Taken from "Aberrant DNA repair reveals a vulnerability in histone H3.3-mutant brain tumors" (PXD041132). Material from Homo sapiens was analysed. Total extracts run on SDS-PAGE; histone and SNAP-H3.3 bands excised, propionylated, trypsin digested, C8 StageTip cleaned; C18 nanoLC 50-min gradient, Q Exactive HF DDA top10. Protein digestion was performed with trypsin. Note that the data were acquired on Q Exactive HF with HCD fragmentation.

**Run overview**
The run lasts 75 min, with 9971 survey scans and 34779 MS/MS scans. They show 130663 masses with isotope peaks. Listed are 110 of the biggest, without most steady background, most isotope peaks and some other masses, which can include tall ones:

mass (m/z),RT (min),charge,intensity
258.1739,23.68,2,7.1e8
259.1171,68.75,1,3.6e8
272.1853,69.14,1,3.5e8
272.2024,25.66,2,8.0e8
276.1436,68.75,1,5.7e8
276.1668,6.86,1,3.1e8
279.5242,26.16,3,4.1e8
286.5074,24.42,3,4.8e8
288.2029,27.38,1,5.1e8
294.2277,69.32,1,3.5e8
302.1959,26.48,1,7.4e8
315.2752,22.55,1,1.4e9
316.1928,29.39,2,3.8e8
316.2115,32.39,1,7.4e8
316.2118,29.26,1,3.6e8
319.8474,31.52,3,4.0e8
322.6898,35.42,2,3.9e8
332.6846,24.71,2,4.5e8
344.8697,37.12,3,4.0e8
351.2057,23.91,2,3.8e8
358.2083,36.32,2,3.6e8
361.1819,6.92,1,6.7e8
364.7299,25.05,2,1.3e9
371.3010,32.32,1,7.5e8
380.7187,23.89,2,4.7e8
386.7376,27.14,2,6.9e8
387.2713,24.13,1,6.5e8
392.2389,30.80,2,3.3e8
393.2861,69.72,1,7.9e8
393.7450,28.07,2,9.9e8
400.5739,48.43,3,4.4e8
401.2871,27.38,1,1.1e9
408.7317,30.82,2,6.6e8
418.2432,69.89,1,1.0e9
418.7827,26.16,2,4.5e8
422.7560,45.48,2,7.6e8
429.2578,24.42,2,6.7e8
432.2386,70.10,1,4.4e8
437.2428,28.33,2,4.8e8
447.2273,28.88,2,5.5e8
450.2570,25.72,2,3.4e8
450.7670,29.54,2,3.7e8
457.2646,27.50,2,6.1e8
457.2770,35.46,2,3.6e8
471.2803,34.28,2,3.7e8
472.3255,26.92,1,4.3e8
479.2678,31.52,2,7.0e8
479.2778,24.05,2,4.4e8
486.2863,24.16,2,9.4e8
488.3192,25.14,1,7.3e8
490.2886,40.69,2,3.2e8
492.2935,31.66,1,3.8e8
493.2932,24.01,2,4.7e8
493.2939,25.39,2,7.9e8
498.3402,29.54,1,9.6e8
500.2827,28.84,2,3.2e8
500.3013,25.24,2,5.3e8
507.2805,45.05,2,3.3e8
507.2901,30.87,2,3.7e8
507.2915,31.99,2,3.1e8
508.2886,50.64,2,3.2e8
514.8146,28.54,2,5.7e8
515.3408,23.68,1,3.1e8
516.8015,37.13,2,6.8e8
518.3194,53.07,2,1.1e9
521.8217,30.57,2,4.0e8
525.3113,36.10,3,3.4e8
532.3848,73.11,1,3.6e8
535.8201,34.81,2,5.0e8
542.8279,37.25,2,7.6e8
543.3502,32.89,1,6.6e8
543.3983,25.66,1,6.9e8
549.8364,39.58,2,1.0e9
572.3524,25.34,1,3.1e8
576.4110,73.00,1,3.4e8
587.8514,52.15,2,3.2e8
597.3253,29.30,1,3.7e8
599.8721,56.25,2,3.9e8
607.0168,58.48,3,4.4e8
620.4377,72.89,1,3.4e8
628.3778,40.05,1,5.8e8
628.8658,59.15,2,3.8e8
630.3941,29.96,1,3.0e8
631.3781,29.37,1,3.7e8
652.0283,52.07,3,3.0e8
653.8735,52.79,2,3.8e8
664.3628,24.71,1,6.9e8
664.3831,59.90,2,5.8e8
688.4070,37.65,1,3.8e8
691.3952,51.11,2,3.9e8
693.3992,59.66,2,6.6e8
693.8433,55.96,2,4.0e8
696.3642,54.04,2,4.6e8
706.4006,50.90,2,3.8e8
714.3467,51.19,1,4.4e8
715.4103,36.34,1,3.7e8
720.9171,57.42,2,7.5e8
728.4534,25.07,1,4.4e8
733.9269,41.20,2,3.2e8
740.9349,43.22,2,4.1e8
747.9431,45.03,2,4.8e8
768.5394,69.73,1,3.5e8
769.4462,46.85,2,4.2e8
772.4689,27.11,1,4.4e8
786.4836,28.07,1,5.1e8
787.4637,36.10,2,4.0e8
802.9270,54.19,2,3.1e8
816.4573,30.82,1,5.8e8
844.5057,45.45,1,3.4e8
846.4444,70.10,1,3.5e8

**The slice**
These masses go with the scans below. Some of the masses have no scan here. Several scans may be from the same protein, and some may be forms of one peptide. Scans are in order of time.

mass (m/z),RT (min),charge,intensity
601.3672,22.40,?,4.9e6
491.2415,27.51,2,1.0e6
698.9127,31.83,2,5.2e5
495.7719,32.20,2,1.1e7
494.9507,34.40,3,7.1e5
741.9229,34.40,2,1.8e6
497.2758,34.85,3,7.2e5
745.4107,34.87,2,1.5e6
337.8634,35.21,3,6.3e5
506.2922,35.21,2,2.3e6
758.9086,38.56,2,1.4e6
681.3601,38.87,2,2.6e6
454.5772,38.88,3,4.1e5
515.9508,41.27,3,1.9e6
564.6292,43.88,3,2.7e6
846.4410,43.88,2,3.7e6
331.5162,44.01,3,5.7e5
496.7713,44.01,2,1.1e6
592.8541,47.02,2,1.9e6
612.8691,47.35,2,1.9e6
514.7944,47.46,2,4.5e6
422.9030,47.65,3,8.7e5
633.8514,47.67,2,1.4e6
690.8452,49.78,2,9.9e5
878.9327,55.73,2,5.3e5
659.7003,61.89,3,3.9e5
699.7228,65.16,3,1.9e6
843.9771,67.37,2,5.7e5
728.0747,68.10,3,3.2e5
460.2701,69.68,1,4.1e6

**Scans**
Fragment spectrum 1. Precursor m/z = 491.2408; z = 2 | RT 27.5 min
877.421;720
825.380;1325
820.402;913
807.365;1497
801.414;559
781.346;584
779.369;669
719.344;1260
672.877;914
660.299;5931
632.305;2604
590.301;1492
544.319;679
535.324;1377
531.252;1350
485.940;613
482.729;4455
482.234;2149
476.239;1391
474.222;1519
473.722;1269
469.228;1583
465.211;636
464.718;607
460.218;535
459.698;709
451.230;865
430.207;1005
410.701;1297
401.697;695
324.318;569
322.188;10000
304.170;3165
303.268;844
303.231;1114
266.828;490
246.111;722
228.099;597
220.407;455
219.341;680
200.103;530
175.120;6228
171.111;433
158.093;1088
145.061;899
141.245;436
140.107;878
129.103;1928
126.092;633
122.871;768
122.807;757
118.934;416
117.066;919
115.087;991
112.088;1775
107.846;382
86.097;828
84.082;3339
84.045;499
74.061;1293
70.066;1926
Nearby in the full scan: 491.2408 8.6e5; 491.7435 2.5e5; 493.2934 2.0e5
Labelled peaks: 175.120 is y1 +R; 322.188 is y2 +F; 451.230 is y3 +E; 304.170 is y4++ +R; 145.061 is b2 +SG; 246.111 is b3 +T; 531.252 is b5 +ER; 660.299 is b6 +E; 807.365 is b7 +F; 158.093 is y1-NH3; 590.301 is y4-NH3; 719.344 is y5-NH3; 820.402 is y6-NH3; 410.701 is y6-NH3++; 877.421 is y7-NH3; 228.099 is b3-H2O; 117.066 is a2; 632.305 is a6; 779.369 is a7; 482.234 is p-H2O++; 482.729 is p-NH3++; 74.061 is immonium T; 84.045 is immonium E-H2O; 112.088 is immonium R-NH3
Candidates:
- SGTEREFR	almost certain, 98%
From: ADP/ATP translocase 3 (SLC25A6, P12236)

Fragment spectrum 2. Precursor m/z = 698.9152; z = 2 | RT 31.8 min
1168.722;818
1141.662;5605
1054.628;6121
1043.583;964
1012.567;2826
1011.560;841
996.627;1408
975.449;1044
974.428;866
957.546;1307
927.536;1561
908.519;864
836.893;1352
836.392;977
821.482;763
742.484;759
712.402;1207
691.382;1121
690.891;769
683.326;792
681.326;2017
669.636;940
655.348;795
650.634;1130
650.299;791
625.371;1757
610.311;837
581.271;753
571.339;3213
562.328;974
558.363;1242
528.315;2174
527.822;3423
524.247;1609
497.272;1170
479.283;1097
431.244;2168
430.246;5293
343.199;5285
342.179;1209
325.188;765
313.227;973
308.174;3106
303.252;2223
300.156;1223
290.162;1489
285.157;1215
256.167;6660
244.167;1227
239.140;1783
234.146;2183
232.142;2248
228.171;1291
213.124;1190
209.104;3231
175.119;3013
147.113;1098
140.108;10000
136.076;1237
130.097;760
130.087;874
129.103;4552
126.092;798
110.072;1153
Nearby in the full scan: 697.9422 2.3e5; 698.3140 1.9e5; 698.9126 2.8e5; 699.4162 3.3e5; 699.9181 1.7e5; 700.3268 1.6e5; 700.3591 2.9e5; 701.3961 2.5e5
Labelled peaks: 147.113 is y1 +K; 234.146 is y2 +S; 558.363 is y5 +KPV; 742.484 is y6 +K[Propionyl]; 1054.628 is y9 +PSQ; 527.822 is y9++; 1141.662 is y10 +S; 571.339 is y10++; 256.167 is b2 +AK[Propionyl]; 343.199 is b3 +S; 655.348 is b6 +PSQ; 129.103 is y1-H2O; 130.087 is y1-NH3; 562.328 is y10-H2O++; 239.140 is b2-NH3; 325.188 is b3-H2O; 228.171 is a2; 497.272 is internal PSQK[Propionyl]; 528.315 is internal SQK[Propionyl]K; 625.371 is internal PSQK[Propionyl]K
Candidates:
- AK[Propionyl]SPSQK[Propionyl]KPVSK	highly likely, 85%
- something else	less likely, 15%
From: Core histone macro-H2A.1 (MACROH2A1, O75367)

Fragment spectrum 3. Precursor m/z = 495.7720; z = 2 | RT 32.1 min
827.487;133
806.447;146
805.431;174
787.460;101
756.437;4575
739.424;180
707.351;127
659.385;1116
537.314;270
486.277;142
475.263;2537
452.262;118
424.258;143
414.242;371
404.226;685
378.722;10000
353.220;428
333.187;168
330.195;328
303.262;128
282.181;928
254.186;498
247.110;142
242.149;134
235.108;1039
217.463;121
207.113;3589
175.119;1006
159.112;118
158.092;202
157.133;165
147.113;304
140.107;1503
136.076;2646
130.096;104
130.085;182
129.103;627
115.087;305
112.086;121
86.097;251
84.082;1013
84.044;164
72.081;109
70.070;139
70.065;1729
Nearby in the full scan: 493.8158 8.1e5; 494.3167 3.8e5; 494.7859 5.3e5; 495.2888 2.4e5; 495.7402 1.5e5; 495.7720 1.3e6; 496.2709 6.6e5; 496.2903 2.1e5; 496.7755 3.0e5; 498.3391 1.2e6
Labelled peaks: 175.119 is y1 +R; 333.187 is y3 +SA; 404.226 is y4 +A; 475.263 is y5 +A; 659.385 is y6 +K[Propionyl]; 330.195 is y6++; 756.437 is y7 +P; 378.722 is y7++; 414.242 is y8++ +A; 235.108 is b2 +YA; 158.092 is y1-NH3; 207.113 is a2; 254.186 is internal PK[Propionyl]-CO; 282.181 is internal PK[Propionyl]; 353.220 is internal APK[Propionyl]; 424.258 is internal APK[Propionyl]A; 70.065 is immonium P; 112.086 is immonium R-NH3; 136.076 is immonium Y
Candidates:
- YAPK[Propionyl]AASAR	highly likely, 90%
From: Mesencephalic astrocyte-derived neurotrophic factor (MANF, P55145)

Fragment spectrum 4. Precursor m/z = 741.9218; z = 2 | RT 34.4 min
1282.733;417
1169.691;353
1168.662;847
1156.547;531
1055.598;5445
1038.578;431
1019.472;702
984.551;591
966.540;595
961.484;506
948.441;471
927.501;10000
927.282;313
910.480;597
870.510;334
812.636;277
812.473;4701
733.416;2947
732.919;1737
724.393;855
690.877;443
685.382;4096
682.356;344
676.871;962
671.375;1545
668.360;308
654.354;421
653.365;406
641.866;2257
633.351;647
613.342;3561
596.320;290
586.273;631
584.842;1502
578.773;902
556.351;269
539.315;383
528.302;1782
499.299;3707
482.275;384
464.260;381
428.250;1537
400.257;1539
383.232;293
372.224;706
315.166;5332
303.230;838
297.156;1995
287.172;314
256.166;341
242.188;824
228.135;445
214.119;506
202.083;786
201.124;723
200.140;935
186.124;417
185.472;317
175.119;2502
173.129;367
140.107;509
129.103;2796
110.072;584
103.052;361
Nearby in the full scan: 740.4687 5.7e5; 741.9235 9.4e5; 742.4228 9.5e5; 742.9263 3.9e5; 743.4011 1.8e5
Labelled peaks: 175.119 is y1 +R; 499.299 is y4 +PNL; 613.342 is y5 +N; 812.473 is y7 +AK; 927.501 is y8 +D; 464.260 is y8++; 1055.598 is y9 +K; 528.302 is y9++; 584.842 is y10++ +L; 1282.733 is y11 +N; 641.866 is y11++; 685.382 is y12++ +S; 201.124 is b2 +IS; 315.166 is b3 +N; 428.250 is b4 +L; 556.351 is b5 +K; 671.375 is b6 +D; 870.510 is b8 +AK; 984.551 is b9 +N; 482.275 is y4-NH3; 596.320 is y5-NH3; 910.480 is y8-NH3; 1038.578 is y9-NH3; 633.351 is y11-NH3++; 676.871 is y12-NH3++; 297.156 is b3-H2O; 539.315 is b5-NH3; 653.365 is b6-H2O; 654.354 is b6-NH3; 724.393 is b7-H2O; 966.540 is b9-H2O; 173.129 is a2; 287.172 is a3; 400.257 is a4; 732.919 is p-H2O++; 733.416 is p-NH3++; 200.140 is internal AK; 202.083 is internal SN; 228.135 is internal NL; 242.188 is internal LK
Candidates:
- ISNLKDAKNPNLR	almost certain, 99%
From: Transcription elongation factor A protein 1 (TCEA1, P23193)

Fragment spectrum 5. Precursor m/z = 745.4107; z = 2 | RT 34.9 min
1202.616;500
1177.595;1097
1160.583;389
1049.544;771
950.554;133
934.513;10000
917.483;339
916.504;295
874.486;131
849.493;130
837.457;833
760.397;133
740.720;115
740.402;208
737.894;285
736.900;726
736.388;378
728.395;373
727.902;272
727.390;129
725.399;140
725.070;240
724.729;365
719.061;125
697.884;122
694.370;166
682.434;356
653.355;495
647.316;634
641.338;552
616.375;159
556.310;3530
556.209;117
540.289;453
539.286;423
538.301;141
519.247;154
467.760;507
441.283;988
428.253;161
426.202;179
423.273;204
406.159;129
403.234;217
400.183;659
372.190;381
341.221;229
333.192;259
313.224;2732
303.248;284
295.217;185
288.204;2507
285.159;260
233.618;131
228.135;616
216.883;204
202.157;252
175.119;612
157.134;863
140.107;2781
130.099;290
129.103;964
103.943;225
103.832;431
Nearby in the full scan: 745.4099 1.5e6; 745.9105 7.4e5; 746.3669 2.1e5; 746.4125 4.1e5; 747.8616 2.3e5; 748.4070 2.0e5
Labelled peaks: 175.119 is y1 +R; 288.204 is y2 +L; 403.234 is y3 +D; 540.289 is y4 +H; 641.338 is y5 +T; 740.402 is y6 +V; 837.457 is y7 +P; 934.513 is y8 +P; 467.760 is y8++; 1049.544 is y9 +D; 1177.595 is y10 +Q; 313.224 is b2 +KK[Propionyl]; 441.283 is b3 +Q; 556.310 is b4 +D; 653.355 is b5 +P; 849.493 is b7 +PV; 1202.616 is b10 +THD; 916.504 is y8-H2O; 917.483 is y8-NH3; 1160.583 is y10-NH3; 295.217 is b2-H2O; 423.273 is b3-H2O; 538.301 is b4-H2O; 539.286 is b4-NH3; 736.900 is p-NH3++; 647.316 is internal PPVTHD
Candidates:
- KK[Propionyl]QDPPVTHDLR	highly likely, 85%
- something else	less likely, 15%
From: DnaJ homolog subfamily B member 1 (DNAJB1, P25685)

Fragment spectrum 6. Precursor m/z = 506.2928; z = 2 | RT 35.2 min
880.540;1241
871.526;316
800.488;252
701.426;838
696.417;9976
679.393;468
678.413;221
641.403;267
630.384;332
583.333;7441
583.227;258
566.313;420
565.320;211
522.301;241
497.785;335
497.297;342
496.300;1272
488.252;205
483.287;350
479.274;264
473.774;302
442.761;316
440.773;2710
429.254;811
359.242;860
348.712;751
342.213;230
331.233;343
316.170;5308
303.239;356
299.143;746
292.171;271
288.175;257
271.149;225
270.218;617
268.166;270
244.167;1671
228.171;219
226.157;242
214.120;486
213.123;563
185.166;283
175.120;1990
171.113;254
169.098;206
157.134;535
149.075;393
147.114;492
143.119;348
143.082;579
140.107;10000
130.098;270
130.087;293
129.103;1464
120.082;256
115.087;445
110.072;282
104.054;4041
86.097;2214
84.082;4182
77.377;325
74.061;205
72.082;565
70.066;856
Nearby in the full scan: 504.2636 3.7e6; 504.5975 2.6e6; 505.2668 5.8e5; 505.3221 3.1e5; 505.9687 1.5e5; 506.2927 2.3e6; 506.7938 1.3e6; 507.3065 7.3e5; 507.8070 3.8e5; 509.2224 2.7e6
Labelled peaks: 175.120 is y1 +R; 359.242 is y2 +K[Propionyl]; 496.300 is y3 +H; 583.333 is y4 +S; 292.171 is y4++; 696.417 is y5 +I; 348.712 is y5++; 880.540 is y6 +K[Propionyl]; 440.773 is y6++; 316.170 is b2 +MK[Propionyl]; 429.254 is b3 +I; 342.213 is y2-NH3; 479.274 is y3-NH3; 565.320 is y4-H2O; 678.413 is y5-H2O; 679.393 is y5-NH3; 299.143 is b2-NH3; 288.175 is a2; 497.785 is p-NH3++; 86.097 is immonium L/I; 104.054 is immonium M; 110.072 is immonium H
Candidates:
- MK[Propionyl]ISHK[Propionyl]R	highly likely, 90%
From: DnaJ homolog subfamily B member 1 (DNAJB1, P25685)

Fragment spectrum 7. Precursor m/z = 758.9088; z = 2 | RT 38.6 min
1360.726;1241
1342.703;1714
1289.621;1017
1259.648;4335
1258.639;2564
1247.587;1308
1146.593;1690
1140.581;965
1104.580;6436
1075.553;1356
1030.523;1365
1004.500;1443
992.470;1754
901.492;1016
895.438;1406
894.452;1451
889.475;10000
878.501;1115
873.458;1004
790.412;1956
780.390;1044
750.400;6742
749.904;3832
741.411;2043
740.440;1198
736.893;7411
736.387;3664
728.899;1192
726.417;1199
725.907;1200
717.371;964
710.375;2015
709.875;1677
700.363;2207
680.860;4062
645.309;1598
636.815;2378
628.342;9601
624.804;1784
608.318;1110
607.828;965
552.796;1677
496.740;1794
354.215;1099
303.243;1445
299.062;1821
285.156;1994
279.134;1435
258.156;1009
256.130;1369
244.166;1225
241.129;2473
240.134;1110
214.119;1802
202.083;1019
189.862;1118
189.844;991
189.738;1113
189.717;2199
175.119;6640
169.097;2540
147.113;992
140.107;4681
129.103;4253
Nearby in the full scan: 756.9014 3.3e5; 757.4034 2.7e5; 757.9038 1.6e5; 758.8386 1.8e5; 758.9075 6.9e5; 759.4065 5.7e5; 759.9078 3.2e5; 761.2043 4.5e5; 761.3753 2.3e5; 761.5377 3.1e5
Labelled peaks: 175.119 is y1 +R; 790.412 is y7; 889.475 is y8 +V; 1004.500 is y9 +D; 1075.553 is y10 +A; 1146.593 is y11 +A; 1259.648 is y12 +L; 258.156 is b2 +TR; 628.342 is b6; 1342.703 is b13; 241.129 is b2-NH3; 354.215 is b3-NH3; 710.375 is b7-NH3; 749.904 is p-H2O++; 750.400 is p-NH3++
Candidates:
- TRLAADVGK[Propionyl]SGTER	highly likely, 85%
- something else	less likely, 15%
From: ADP/ATP translocase 3 (SLC25A6, P12236)

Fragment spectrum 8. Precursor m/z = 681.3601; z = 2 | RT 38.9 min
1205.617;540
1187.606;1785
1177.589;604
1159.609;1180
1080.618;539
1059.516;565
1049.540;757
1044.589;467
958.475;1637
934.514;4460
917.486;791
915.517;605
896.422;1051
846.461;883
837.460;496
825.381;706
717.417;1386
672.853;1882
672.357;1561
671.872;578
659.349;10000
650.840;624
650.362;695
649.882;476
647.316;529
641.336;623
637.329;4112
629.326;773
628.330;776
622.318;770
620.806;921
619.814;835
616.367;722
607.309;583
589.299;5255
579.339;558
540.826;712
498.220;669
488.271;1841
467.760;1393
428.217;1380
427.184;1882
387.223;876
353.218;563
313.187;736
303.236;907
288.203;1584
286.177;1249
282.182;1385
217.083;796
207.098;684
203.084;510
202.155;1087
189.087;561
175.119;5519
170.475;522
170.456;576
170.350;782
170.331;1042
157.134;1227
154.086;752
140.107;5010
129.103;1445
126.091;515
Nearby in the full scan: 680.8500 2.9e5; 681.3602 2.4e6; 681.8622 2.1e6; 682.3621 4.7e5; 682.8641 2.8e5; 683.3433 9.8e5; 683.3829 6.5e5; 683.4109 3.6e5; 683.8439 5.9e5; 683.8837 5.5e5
Against scan 5, the neutral mass is about 128.10 Da lighter. The peaks in common include scan 5's y1, y2, y5, y7, y8, y8++, y9 and y10. Shifted by that mass: that scan's b3 to 313.187 (b2 here), b4 to 428.217 (b3 here).
Labelled peaks: 175.119 is y1 +R; 288.203 is y2 +L; 641.336 is y5 +THD; 837.460 is y7 +PV; 934.514 is y8 +P; 467.760 is y8++; 1049.540 is y9 +D; 1177.589 is y10 +Q; 589.299 is y10++; 313.187 is b2 +K[Propionyl]Q; 428.217 is b3 +D; 622.318 is b5 +PP; 1187.606 is b10; 917.486 is y8-NH3; 157.134 is a1; 1159.609 is a10; 672.357 is p-H2O++; 672.853 is p-NH3++; 647.316 is internal PPVTHD
Candidates:
- K[Propionyl]QDPPVTHDLR	highly likely, 90%
From: DnaJ homolog subfamily B member 1 (DNAJB1, P25685)

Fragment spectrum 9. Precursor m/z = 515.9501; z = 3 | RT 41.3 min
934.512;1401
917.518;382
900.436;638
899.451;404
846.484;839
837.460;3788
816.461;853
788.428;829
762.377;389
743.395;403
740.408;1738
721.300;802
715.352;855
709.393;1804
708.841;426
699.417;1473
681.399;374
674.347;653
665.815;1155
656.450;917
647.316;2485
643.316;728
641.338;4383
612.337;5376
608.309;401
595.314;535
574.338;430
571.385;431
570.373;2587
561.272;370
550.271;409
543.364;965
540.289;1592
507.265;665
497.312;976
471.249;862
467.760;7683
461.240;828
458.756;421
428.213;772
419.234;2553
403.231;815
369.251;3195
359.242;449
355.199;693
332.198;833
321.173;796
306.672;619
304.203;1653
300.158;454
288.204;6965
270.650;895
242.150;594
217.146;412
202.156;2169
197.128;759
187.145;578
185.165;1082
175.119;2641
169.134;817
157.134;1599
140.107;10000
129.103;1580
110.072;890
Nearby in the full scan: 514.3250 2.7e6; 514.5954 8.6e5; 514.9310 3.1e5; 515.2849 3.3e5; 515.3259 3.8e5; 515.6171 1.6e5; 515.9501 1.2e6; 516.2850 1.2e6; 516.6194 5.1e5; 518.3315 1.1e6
Relative to scan 5, this peptide measures about 56.02 Da heavier. Shared peaks include scan 5's y2, y3, y4, y5, y6, y7, y8 and y8++. Moved by the same mass: scan 5's b2 to 369.251, b3 to 497.312, b4 to 612.337, b5 to 709.393.
Labelled peaks: 175.119 is y1 +R; 288.204 is y2 +L; 403.231 is y3 +D; 540.289 is y4 +H; 270.650 is y4++; 641.338 is y5 +T; 321.173 is y5++; 740.408 is y6 +V; 837.460 is y7 +P; 419.234 is y7++; 934.512 is y8 +P; 467.760 is y8++; 369.251 is b2 +[Propionyl]-KK[Propionyl]; 497.312 is b3 +Q; 612.337 is b4 +D; 306.672 is b4++; 709.393 is b5 +P; 355.199 is b5++; 458.756 is y8-H2O++; 595.314 is b4-NH3; 788.428 is b6-H2O; 157.134 is a1; 681.399 is a5; 169.134 is internal PV-CO; 197.128 is internal PV; 428.213 is internal K[Propionyl]QD; 647.316 is internal PPVTHD; 110.072 is immonium H
Candidates:
- [Propionyl]-KK[Propionyl]QDPPVTHDLR	about even, 60%
- K[Propionyl]K[Propionyl]QDPPVTHDLR	less likely, 25%
- something else	less likely, 15%
These differ only in where the modification sits.
From: DnaJ homolog subfamily B member 1 (DNAJB1, P25685)

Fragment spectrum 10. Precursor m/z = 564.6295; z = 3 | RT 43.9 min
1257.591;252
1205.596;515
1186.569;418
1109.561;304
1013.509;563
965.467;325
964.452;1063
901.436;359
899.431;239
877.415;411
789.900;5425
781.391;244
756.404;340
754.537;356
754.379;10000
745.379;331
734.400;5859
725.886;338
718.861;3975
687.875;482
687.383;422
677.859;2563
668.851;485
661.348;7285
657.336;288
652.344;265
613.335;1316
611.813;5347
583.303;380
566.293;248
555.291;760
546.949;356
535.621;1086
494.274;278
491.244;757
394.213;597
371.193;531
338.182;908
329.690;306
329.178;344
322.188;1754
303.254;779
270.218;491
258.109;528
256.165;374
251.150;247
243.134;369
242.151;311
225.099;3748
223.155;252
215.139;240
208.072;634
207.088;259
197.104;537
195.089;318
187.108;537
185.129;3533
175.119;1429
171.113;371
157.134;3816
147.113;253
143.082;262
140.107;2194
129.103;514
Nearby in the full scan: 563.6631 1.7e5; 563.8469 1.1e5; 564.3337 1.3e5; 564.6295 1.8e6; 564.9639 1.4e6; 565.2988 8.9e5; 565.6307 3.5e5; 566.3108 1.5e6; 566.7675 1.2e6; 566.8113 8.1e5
Labelled peaks: no ion series assigned
Candidates: no confident match

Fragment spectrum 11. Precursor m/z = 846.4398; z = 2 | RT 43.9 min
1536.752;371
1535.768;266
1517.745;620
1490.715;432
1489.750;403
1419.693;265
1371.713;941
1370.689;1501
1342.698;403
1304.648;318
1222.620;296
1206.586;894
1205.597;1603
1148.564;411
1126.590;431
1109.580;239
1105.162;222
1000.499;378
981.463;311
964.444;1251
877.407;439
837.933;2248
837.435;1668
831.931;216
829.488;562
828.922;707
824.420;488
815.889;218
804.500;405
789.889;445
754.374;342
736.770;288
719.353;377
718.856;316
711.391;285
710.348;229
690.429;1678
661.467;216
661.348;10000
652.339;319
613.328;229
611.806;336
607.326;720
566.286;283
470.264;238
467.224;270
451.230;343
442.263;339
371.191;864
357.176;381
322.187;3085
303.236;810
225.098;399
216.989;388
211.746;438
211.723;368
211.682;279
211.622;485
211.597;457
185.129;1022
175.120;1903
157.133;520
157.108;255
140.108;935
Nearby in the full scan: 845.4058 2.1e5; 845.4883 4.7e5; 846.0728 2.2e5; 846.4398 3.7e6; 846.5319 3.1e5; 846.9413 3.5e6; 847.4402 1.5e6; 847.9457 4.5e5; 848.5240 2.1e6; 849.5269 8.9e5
Against scan 1, this peptide measures about 710.40 Da heavier. Shared peaks include that scan's y1, y2 and y3. Moved by the same mass: that scan's b6 to 1370.689 (b13 here), b7 to 1517.745 (b14 here).
Labelled peaks: 175.120 is y1 +R; 322.187 is y2 +F; 451.230 is y3 +E; 607.326 is y4 +R; 837.435 is y6 +TE; 981.463 is y8 +SG; 1222.620 is y10 +GK[Propionyl]; 611.806 is y10++; 661.348 is y11++ +V; 718.856 is y12++ +D; 754.374 is y13++ +A; 789.889 is y14++ +A; 185.129 is b2 +LA; 371.191 is b4 +AD; 470.264 is b5 +V; 711.391 is b7 +GK[Propionyl]; 1370.689 is b13; 1517.745 is b14 +F; 157.108 is y1-H2O; 719.353 is y5-NH3; 877.407 is y7-NH3; 964.444 is y8-NH3; 1148.564 is y9-NH3; 1205.597 is y10-NH3; 1304.648 is y11-NH3; 652.339 is y11-H2O++; 1419.693 is y12-NH3; 710.348 is y12-NH3++; 1489.750 is y13-H2O; 1490.715 is y13-NH3; 157.133 is a2; 442.263 is a5; 1342.698 is a13; 837.933 is p-NH3++; 357.176 is internal AADV
Candidates:
- LAADVGK[Propionyl]SGTEREFR	highly likely, 90%
From: ADP/ATP translocase 3 (SLC25A6, P12236)

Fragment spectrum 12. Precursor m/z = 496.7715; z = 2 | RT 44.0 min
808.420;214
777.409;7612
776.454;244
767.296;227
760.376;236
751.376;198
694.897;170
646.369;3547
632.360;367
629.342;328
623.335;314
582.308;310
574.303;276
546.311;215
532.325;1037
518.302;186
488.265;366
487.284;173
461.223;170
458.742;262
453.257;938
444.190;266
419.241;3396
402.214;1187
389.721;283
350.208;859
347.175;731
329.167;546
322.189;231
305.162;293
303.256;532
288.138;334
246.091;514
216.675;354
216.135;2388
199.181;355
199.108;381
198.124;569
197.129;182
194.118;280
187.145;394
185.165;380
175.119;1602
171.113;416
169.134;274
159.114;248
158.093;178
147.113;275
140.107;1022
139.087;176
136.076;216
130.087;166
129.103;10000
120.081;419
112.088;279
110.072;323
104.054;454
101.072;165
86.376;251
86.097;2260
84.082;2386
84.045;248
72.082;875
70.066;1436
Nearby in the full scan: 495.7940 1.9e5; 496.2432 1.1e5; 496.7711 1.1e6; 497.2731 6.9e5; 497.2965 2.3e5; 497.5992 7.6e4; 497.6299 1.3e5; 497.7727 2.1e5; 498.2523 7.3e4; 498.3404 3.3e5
Labelled peaks: 175.119 is y1 +R; 322.189 is y2 +F; 419.241 is y3 +P; 532.325 is y4 +I; 646.369 is y5 +N; 777.409 is y6 +M; 453.257 is y7++ +K; 216.135 is b2 +SK; 347.175 is b3 +M; 461.223 is b4 +N; 574.303 is b5 +I; 158.093 is y1-NH3; 305.162 is y2-NH3; 402.214 is y3-NH3; 629.342 is y5-NH3; 760.376 is y6-NH3; 198.124 is b2-H2O; 199.108 is b2-NH3; 329.167 is b3-H2O; 444.190 is b4-NH3; 546.311 is a5; 246.091 is internal MN; 70.066 is immonium P; 84.082 is immonium K-NH3; 86.097 is immonium L/I; 104.054 is immonium M; 112.088 is immonium R-NH3; 120.081 is immonium F
Candidates:
- SKMNIPFR	almost certain, 99%
From: Phosphoserine aminotransferase (PSAT1, Q9Y617)

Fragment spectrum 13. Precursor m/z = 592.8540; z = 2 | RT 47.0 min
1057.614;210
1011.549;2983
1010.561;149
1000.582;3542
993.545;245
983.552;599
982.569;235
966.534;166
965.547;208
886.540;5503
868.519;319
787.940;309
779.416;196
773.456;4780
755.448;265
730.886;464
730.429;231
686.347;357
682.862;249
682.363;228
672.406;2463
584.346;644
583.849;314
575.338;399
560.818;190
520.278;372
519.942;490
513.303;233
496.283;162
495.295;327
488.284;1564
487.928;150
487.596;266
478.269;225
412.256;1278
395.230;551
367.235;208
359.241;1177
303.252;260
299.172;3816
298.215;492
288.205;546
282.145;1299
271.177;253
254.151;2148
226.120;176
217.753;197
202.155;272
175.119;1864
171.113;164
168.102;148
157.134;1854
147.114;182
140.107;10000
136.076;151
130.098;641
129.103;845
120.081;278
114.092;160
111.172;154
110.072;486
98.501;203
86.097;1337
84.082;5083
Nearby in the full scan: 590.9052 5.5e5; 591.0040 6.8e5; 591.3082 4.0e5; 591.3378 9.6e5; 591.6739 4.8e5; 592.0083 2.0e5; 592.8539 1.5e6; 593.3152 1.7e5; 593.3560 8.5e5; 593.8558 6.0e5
Labelled peaks: 175.119 is y1 +R; 288.205 is y2 +I; 359.241 is y3 +A; 488.284 is y4 +E; 672.406 is y5 +K[Propionyl]; 773.456 is y6 +T; 886.540 is y7 +L; 1000.582 is y8 +N; 299.172 is b2 +K[Propionyl]N; 412.256 is b3 +L; 513.303 is b4 +T; 755.448 is y6-H2O; 982.569 is y8-H2O; 983.552 is y8-NH3; 282.145 is b2-NH3; 395.230 is b3-NH3; 495.295 is b4-H2O; 496.283 is b4-NH3; 157.134 is a1; 271.177 is a2; 583.849 is p-H2O++; 584.346 is p-NH3++; 86.097 is immonium L/I
Candidates:
- K[Propionyl]NLTK[Propionyl]EAIR	highly likely, 90%
From: Transcription elongation factor A protein 1 (TCEA1, P23193)

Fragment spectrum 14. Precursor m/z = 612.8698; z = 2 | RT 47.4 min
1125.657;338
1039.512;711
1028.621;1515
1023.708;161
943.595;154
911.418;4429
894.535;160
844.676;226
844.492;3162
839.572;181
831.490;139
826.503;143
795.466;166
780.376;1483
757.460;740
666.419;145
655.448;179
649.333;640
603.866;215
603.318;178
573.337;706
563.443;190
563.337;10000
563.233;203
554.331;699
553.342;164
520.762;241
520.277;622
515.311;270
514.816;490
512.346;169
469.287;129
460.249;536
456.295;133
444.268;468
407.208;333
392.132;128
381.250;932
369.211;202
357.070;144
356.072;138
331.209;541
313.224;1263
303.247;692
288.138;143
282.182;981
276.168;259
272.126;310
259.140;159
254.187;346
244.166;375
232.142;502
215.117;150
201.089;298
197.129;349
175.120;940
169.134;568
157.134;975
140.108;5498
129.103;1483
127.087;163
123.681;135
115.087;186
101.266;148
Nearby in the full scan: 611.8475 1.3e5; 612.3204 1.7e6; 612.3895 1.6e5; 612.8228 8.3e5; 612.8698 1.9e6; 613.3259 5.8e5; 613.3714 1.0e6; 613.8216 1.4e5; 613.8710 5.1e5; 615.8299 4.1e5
Labelled peaks: 175.120 is y1 +R; 232.142 is y2 +G; 331.209 is y3 +V; 460.249 is y4 +E; 573.337 is y5 +L; 757.460 is y6 +K[Propionyl]; 844.492 is y7 +S; 1028.621 is y8 +K[Propionyl]; 514.816 is y8++; 1125.657 is y9 +P; 563.337 is y9++; 197.129 is b2 +VP; 381.250 is b3 +K[Propionyl]; 894.535 is b7; 215.117 is y2-NH3; 554.331 is y9-H2O++; 169.134 is a2; 603.866 is p-H2O++; 254.187 is internal PK[Propionyl]-CO; 282.182 is internal PK[Propionyl]; 666.419 is internal PK[Propionyl]SK[Propionyl]L; 795.466 is internal PK[Propionyl]SK[Propionyl]LE
Candidates:
- VPK[Propionyl]SK[Propionyl]LEVGR	highly likely, 90%
From: Protein BUD31 homolog (BUD31, P41223)

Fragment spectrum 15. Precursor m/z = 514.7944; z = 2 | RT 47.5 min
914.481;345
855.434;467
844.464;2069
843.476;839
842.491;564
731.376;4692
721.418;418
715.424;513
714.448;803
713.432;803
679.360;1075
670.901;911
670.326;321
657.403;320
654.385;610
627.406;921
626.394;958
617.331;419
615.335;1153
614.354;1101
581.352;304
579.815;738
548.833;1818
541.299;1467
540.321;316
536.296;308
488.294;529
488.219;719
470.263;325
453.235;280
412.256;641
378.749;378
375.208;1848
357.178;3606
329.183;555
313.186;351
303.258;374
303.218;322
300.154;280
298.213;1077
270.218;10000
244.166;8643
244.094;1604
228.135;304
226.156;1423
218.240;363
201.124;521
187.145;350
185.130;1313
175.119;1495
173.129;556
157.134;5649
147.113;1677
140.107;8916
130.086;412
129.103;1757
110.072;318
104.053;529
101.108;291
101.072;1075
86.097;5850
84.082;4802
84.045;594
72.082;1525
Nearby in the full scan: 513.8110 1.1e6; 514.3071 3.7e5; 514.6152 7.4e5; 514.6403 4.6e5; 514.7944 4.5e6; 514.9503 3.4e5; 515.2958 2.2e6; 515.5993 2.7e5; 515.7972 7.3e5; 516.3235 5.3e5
Labelled peaks: 147.113 is y1 +K; 244.166 is y2 +P; 375.208 is y3 +M; 488.294 is y4 +L; 617.331 is y5 +E; 731.376 is y6 +N; 844.464 is y7 +I; 298.213 is b2 +K[Propionyl]I; 412.256 is b3 +N; 541.299 is b4 +E; 654.385 is b5 +L; 129.103 is y1-H2O; 130.086 is y1-NH3; 226.156 is y2-H2O; 157.134 is a1; 270.218 is a2; 626.394 is a5; 228.135 is internal IN; 244.094 is internal NE; 357.178 is internal INE; 470.263 is internal INEL; 488.219 is internal NELM; 84.045 is immonium E-H2O; 84.082 is immonium K-NH3; 86.097 is immonium L/I; 101.108 is immonium K; 104.053 is immonium M
Candidates:
- K[Propionyl]INELMPK	highly likely, 90%
From: Mesencephalic astrocyte-derived neurotrophic factor (MANF, P55145)

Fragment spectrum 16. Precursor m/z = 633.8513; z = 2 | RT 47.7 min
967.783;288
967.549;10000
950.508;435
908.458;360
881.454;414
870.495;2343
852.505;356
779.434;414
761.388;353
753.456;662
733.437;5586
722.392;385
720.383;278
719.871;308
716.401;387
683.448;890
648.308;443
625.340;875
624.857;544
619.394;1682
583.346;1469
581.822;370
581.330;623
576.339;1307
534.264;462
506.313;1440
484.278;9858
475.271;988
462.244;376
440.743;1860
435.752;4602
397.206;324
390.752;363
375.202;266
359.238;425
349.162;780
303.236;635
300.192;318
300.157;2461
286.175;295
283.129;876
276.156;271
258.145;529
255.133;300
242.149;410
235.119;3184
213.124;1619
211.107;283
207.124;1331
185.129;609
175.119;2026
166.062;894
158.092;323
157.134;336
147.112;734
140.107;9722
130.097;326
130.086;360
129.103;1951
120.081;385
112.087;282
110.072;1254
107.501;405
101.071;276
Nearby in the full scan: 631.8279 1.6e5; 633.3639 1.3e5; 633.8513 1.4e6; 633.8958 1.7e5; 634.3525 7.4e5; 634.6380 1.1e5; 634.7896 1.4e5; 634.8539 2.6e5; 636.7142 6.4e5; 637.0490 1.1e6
Labelled peaks: 175.119 is y1 +R; 359.238 is y2 +K[Propionyl]; 506.313 is y3 +F; 619.394 is y4 +I; 733.437 is y5 +N; 870.495 is y6 +H; 435.752 is y6++; 967.549 is y7 +P; 484.278 is y7++; 576.339 is y8++ +K[Propionyl]; 300.157 is b2 +DK[Propionyl]; 397.206 is b3 +P; 534.264 is b4 +H; 648.308 is b5 +N; 761.388 is b6 +I; 908.458 is b7 +F; 158.092 is y1-NH3; 716.401 is y5-NH3; 283.129 is b2-NH3; 625.340 is p-NH3++; 207.124 is internal PH-CO; 235.119 is internal PH; 349.162 is internal PHN; 375.202 is internal NIF; 462.244 is internal PHNI; 110.072 is immonium H; 112.087 is immonium R-NH3; 120.081 is immonium F
Candidates:
- DK[Propionyl]PHNIFK[Propionyl]R	highly likely, 90%
From: DnaJ homolog subfamily B member 1 (DNAJB1, P25685)

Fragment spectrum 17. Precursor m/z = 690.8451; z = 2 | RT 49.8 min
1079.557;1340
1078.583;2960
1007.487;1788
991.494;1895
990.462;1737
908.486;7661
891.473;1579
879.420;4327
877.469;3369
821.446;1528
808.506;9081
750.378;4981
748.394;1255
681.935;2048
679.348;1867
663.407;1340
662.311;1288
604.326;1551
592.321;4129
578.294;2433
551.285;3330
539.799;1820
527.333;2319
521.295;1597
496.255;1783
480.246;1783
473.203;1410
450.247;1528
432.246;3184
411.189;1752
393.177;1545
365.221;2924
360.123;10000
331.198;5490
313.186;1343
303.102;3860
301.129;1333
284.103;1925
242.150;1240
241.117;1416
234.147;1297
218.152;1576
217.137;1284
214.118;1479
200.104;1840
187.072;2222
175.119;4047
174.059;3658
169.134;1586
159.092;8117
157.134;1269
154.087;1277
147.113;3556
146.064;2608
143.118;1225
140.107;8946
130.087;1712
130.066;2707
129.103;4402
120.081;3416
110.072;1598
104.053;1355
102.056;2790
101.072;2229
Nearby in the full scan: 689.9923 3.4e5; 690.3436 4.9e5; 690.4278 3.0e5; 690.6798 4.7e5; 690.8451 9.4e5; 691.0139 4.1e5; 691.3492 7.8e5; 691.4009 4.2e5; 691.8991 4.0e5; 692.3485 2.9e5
Labelled peaks: 147.113 is y1 +K; 234.147 is y2 +S; 331.198 is y3 +P; 432.246 is y4 +T; 821.446 is y7 +NFK; 908.486 is y8 +S; 1078.583 is y10 +GI; 539.799 is y10++; 604.326 is y11++ +E; 174.059 is b1 +[Acetyl]-M; 303.102 is b2 +E; 360.123 is b3 +G; 473.203 is b4 +I; 129.103 is y1-H2O; 130.087 is y1-NH3; 313.186 is y3-H2O; 146.064 is a1; 102.056 is immonium E; 104.053 is immonium M; 120.081 is immonium F
Candidates:
- [Acetyl]-MEGISNFKTPSK	almost certain, 99%
From: Lymphokine-activated killer T-cell-originated protein kinase (PBK, Q96KB5)

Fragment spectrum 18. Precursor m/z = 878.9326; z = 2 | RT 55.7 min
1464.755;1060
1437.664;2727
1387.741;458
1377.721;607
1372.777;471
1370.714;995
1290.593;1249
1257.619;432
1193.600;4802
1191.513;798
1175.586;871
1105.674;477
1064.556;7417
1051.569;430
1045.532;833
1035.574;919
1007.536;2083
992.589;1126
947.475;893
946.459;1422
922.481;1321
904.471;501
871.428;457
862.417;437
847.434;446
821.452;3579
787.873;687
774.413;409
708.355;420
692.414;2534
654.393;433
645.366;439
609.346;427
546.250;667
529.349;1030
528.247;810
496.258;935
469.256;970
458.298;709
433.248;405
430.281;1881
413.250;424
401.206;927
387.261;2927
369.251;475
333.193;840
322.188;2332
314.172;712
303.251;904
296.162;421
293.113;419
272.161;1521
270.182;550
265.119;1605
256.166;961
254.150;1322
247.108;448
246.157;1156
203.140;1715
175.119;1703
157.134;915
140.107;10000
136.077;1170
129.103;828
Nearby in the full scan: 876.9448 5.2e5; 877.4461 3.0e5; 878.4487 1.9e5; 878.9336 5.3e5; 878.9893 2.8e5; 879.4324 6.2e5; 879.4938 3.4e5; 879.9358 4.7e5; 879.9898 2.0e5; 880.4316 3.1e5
Labelled peaks: 175.119 is y1 +R; 246.157 is y2 +A; 430.281 is y3 +K[Propionyl]; 529.349 is y4 +V; 692.414 is y5 +Y; 821.452 is y6 +E; 1007.536 is y7 +W; 1064.556 is y8 +G; 1193.600 is y9 +E; 1377.721 is y10 +K[Propionyl]; 1464.755 is y11 +S; 293.113 is b2 +EY; 413.250 is y3-NH3; 1175.586 is y9-H2O; 265.119 is a2; 401.206 is internal SK[Propionyl]E; 136.077 is immonium Y
Candidates:
- EYSK[Propionyl]EGWEYVK[Propionyl]AR	highly likely, 90%
From: MICOS complex subunit MIC13 (MICOS13, Q5XKP0)

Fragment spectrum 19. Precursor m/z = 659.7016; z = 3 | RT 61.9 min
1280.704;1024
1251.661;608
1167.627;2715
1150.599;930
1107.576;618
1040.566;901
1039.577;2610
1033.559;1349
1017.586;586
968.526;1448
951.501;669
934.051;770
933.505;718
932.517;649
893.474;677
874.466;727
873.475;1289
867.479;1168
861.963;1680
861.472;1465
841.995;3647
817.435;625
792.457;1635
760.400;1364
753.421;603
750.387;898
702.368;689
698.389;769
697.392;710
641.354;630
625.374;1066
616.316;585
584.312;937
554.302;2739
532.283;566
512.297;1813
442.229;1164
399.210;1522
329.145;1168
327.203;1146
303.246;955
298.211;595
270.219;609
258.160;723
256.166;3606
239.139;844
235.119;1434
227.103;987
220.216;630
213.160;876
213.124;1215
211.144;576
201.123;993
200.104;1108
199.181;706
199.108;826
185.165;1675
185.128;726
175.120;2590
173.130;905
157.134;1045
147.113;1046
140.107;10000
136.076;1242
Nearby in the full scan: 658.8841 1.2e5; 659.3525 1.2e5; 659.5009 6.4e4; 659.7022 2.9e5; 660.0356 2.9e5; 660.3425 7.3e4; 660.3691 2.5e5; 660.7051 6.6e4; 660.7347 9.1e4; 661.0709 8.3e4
Labelled peaks: 175.120 is y1 +R; 399.210 is y3 +SH; 512.297 is y4 +L; 625.374 is y5 +I; 867.479 is y7 +NQ; 968.526 is y8 +T; 1039.577 is y9 +A; 1167.627 is y10 +Q; 1280.704 is y11 +I; 861.472 is y15++; 256.166 is b2 +AK[Propionyl]; 327.203 is b3 +A; 584.312 is b5 +QE; 697.392 is b6 +L; 951.501 is y8-NH3; 1150.599 is y10-NH3; 753.421 is y13-NH3++; 817.435 is y14-NH3++; 239.139 is b2-NH3; 792.457 is b7-H2O; 893.474 is b16-NH3++; 329.145 is internal AQE; 442.229 is internal AQEL
Candidates:
- AK[Propionyl]AQELIQATNQILSHR	highly likely, 90%
From: Splicing factor, arginine/serine-rich 19 (SCAF1, Q9H7N4)

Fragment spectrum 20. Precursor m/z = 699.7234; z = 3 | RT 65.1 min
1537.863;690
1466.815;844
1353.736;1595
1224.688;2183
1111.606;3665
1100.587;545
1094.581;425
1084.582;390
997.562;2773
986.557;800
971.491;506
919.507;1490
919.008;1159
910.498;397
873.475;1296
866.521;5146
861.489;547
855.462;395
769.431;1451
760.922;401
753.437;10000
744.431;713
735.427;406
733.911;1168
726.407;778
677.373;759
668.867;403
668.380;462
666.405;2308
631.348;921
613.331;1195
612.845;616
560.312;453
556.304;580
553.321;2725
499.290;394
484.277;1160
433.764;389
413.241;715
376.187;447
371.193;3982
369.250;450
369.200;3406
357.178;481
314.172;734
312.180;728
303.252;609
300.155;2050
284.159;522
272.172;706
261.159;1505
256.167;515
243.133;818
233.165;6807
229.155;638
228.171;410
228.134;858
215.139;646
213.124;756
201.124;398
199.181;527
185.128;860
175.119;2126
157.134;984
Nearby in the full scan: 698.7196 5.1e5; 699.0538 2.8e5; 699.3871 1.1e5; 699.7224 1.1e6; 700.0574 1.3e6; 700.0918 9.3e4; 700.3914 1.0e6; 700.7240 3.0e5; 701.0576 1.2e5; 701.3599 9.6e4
Labelled peaks: 175.119 is y1 +R; 312.180 is y2 +H; 369.200 is y3 +G; 553.321 is y4 +K[Propionyl]; 666.405 is y5 +L; 753.437 is y6 +S; 866.521 is y7 +L; 433.764 is y7++; 997.562 is y8 +M; 499.290 is y8++; 1111.606 is y9 +N; 556.304 is y9++; 1224.688 is y10 +L; 612.845 is y10++; 1353.736 is y11 +E; 677.373 is y11++; 1466.815 is y12 +L; 733.911 is y12++; 1537.863 is y13 +A; 769.431 is y13++; 861.489 is y14++ +K[Propionyl]; 919.008 is y15++ +D; 261.159 is b2 +FL; 376.187 is b3 +D; 560.312 is b4 +K[Propionyl]; 631.348 is b5 +A; 744.431 is b6 +L; 873.475 is b7 +E; 986.557 is b8 +L; 735.427 is y6-H2O; 1094.581 is y9-NH3; 760.922 is y13-NH3++; 910.498 is y15-NH3++; 613.331 is b5-H2O; 855.462 is b7-H2O; 233.165 is a2; 157.134 is internal AL-CO; 185.128 is internal AL; 201.124 is internal LS; 215.139 is internal LE-CO; 228.134 is internal LN; 228.171 is internal K[Propionyl]A-CO; 243.133 is internal LE; 256.167 is internal K[Propionyl]A; 300.155 is internal DK[Propionyl]; 314.172 is internal ALE; 357.178 is internal ELN; 369.250 is internal K[Propionyl]AL; 371.193 is internal DK[Propionyl]A; 413.241 is internal LDK[Propionyl]; 484.277 is internal LDK[Propionyl]A; 919.507 is y15++ iso1
Candidates:
- FLDK[Propionyl]ALELNMLSLK[Propionyl]GHR	highly likely, 90%
From: Phosphoserine aminotransferase (PSAT1, Q9Y617)

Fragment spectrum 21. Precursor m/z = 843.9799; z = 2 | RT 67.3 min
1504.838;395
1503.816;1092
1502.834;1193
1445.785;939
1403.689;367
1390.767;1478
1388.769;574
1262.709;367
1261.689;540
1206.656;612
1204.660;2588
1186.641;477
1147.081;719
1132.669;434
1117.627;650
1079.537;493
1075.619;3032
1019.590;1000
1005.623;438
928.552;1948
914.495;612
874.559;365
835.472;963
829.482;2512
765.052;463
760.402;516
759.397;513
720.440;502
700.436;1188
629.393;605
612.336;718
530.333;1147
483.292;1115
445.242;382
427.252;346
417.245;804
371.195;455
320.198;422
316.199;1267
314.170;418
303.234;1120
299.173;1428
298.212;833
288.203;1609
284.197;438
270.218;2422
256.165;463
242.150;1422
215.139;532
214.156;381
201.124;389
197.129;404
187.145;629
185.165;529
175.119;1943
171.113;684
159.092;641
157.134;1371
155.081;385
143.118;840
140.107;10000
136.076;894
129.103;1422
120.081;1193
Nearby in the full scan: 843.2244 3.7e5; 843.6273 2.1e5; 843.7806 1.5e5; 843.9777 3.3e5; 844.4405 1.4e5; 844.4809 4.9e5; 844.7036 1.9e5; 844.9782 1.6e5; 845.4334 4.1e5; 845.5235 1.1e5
Labelled peaks: 175.119 is y1 +R; 288.203 is y2 +L; 417.245 is y3 +E; 530.333 is y4 +L; 629.393 is y5 +V; 700.436 is y6 +A; 829.482 is y7 +E; 928.552 is y8 +V; 1075.619 is y9 +F; 1204.660 is y10 +E; 1388.769 is y11 +K[Propionyl]; 1445.785 is y12 +G; 1502.834 is y13 +G; 242.150 is b2 +K[Propionyl]G; 299.173 is b3 +G; 483.292 is b4 +K[Propionyl]; 612.336 is b5 +E; 759.397 is b6 +F; 1186.641 is y10-H2O; 157.134 is a1; 214.156 is a2; 835.472 is p-NH3++; 143.118 is internal AV-CO; 171.113 is internal AV; 284.197 is internal AVL; 314.170 is internal K[Propionyl]E; 371.195 is internal GK[Propionyl]E; 120.081 is immonium F
Candidates:
- K[Propionyl]GGK[Propionyl]EFVEAVLELR	highly likely, 85%
- something else	less likely, 15%
From: Core histone macro-H2A.1 (MACROH2A1, O75367)

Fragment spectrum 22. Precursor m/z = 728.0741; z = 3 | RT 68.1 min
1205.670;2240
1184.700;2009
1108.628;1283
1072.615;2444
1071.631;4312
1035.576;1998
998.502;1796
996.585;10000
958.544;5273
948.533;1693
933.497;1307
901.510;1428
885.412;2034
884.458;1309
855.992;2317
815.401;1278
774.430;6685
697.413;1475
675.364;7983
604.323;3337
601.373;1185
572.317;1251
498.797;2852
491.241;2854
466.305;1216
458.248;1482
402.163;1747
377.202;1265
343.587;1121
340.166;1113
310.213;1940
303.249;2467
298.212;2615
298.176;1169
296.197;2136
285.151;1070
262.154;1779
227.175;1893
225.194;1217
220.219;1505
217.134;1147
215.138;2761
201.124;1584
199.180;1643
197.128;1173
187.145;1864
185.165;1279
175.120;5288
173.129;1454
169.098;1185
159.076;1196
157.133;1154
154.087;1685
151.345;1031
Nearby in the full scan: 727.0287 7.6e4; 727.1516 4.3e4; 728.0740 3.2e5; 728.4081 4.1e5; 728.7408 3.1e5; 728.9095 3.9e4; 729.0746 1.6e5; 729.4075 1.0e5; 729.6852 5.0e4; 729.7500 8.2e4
Labelled peaks: 175.120 is y1 +R; 377.202 is y3 +MA; 491.241 is y4 +N; 604.323 is y5 +L; 675.364 is y6 +A; 774.430 is y7 +V; 958.544 is y8 +K[Propionyl]; 1071.631 is y9 +L; 1184.700 is y10 +I; 948.533 is y17++; 159.076 is b2 +AS; 402.163 is b4 +QD; 885.412 is b9; 998.502 is b10 +I; 298.212 is internal AII; 466.305 is internal PAAII
Candidates:
- ASQDPFPAAIILK[Propionyl]VALNMAR	highly likely, 90%
From: Lymphokine-activated killer T-cell-originated protein kinase (PBK, Q96KB5)

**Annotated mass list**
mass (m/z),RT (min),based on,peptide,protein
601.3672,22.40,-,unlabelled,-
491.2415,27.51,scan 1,SGTEREFR,SLC25A6
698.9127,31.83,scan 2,AK[Propionyl]SPSQK[Propionyl]KPVSK,MACROH2A1
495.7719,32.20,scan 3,YAPK[Propionyl]AASAR,MANF
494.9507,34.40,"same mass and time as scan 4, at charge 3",ISNLKDAKNPNLR,TCEA1
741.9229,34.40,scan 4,ISNLKDAKNPNLR,TCEA1
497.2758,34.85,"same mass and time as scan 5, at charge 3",KK[Propionyl]QDPPVTHDLR,DNAJB1
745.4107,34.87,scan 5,KK[Propionyl]QDPPVTHDLR,DNAJB1
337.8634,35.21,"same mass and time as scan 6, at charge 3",MK[Propionyl]ISHK[Propionyl]R,DNAJB1
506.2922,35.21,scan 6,MK[Propionyl]ISHK[Propionyl]R,DNAJB1
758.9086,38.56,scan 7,TRLAADVGK[Propionyl]SGTER,SLC25A6
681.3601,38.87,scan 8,K[Propionyl]QDPPVTHDLR,DNAJB1
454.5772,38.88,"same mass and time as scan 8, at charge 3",K[Propionyl]QDPPVTHDLR,DNAJB1
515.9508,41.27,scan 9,[Propionyl]-KK[Propionyl]QDPPVTHDLR (site uncertain),DNAJB1
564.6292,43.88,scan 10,unlabelled,-
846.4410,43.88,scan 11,LAADVGK[Propionyl]SGTEREFR,SLC25A6
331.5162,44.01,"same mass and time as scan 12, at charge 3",SKMNIPFR,PSAT1
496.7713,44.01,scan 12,SKMNIPFR,PSAT1
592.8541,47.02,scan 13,K[Propionyl]NLTK[Propionyl]EAIR,TCEA1
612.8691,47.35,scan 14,VPK[Propionyl]SK[Propionyl]LEVGR,BUD31
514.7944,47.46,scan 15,K[Propionyl]INELMPK,MANF
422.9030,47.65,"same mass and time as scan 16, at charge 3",DK[Propionyl]PHNIFK[Propionyl]R,DNAJB1
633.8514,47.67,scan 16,DK[Propionyl]PHNIFK[Propionyl]R,DNAJB1
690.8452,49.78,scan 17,[Acetyl]-MEGISNFKTPSK,PBK
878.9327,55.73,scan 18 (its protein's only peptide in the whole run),EYSK[Propionyl]EGWEYVK[Propionyl]AR,MICOS13 (rests on one peptide)
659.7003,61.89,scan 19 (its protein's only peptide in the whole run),AK[Propionyl]AQELIQATNQILSHR,SCAF1 (rests on one peptide)
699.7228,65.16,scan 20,FLDK[Propionyl]ALELNMLSLK[Propionyl]GHR,PSAT1
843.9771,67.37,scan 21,K[Propionyl]GGK[Propionyl]EFVEAVLELR,MACROH2A1
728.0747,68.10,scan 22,ASQDPFPAAIILK[Propionyl]VALNMAR,PBK
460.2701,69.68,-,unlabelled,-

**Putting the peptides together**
- Scans 1, 7 and 11: 3 peptides of ADP/ATP translocase 3 (SLC25A6, P12236). These scans cover residues 139-155 of its 298 residues.
- Scans 2 and 21: 2 peptides of Core histone macro-H2A.1 (MACROH2A1, O75367). These scans cover residues 136-147 and 233-246 of its 369 residues.
- Scans 3 and 15: 2 peptides of Mesencephalic astrocyte-derived neurotrophic factor (MANF, P55145). These scans cover residues 163-179 of its 182 residues.
- Scans 4 and 13: 2 peptides of Transcription elongation factor A protein 1 (TCEA1, P23193). These scans cover residues 195-207 and 238-246 of its 301 residues.
- Scans 5, 6, 8, 9 and 16: 4 peptides of DnaJ homolog subfamily B member 1 (DNAJB1, P25685). These scans cover residues 158-169, 183-189 and 241-249 of its 340 residues.
- Scans 12 and 20: 2 peptides of Phosphoserine aminotransferase (PSAT1, Q9Y617). These scans cover residues 299-306 and 320-336 of its 370 residues.
- Scans 17 and 22: 2 peptides of Lymphokine-activated killer T-cell-originated protein kinase (PBK, Q96KB5). These scans cover residues 1-12 and 133-152 of its 322 residues.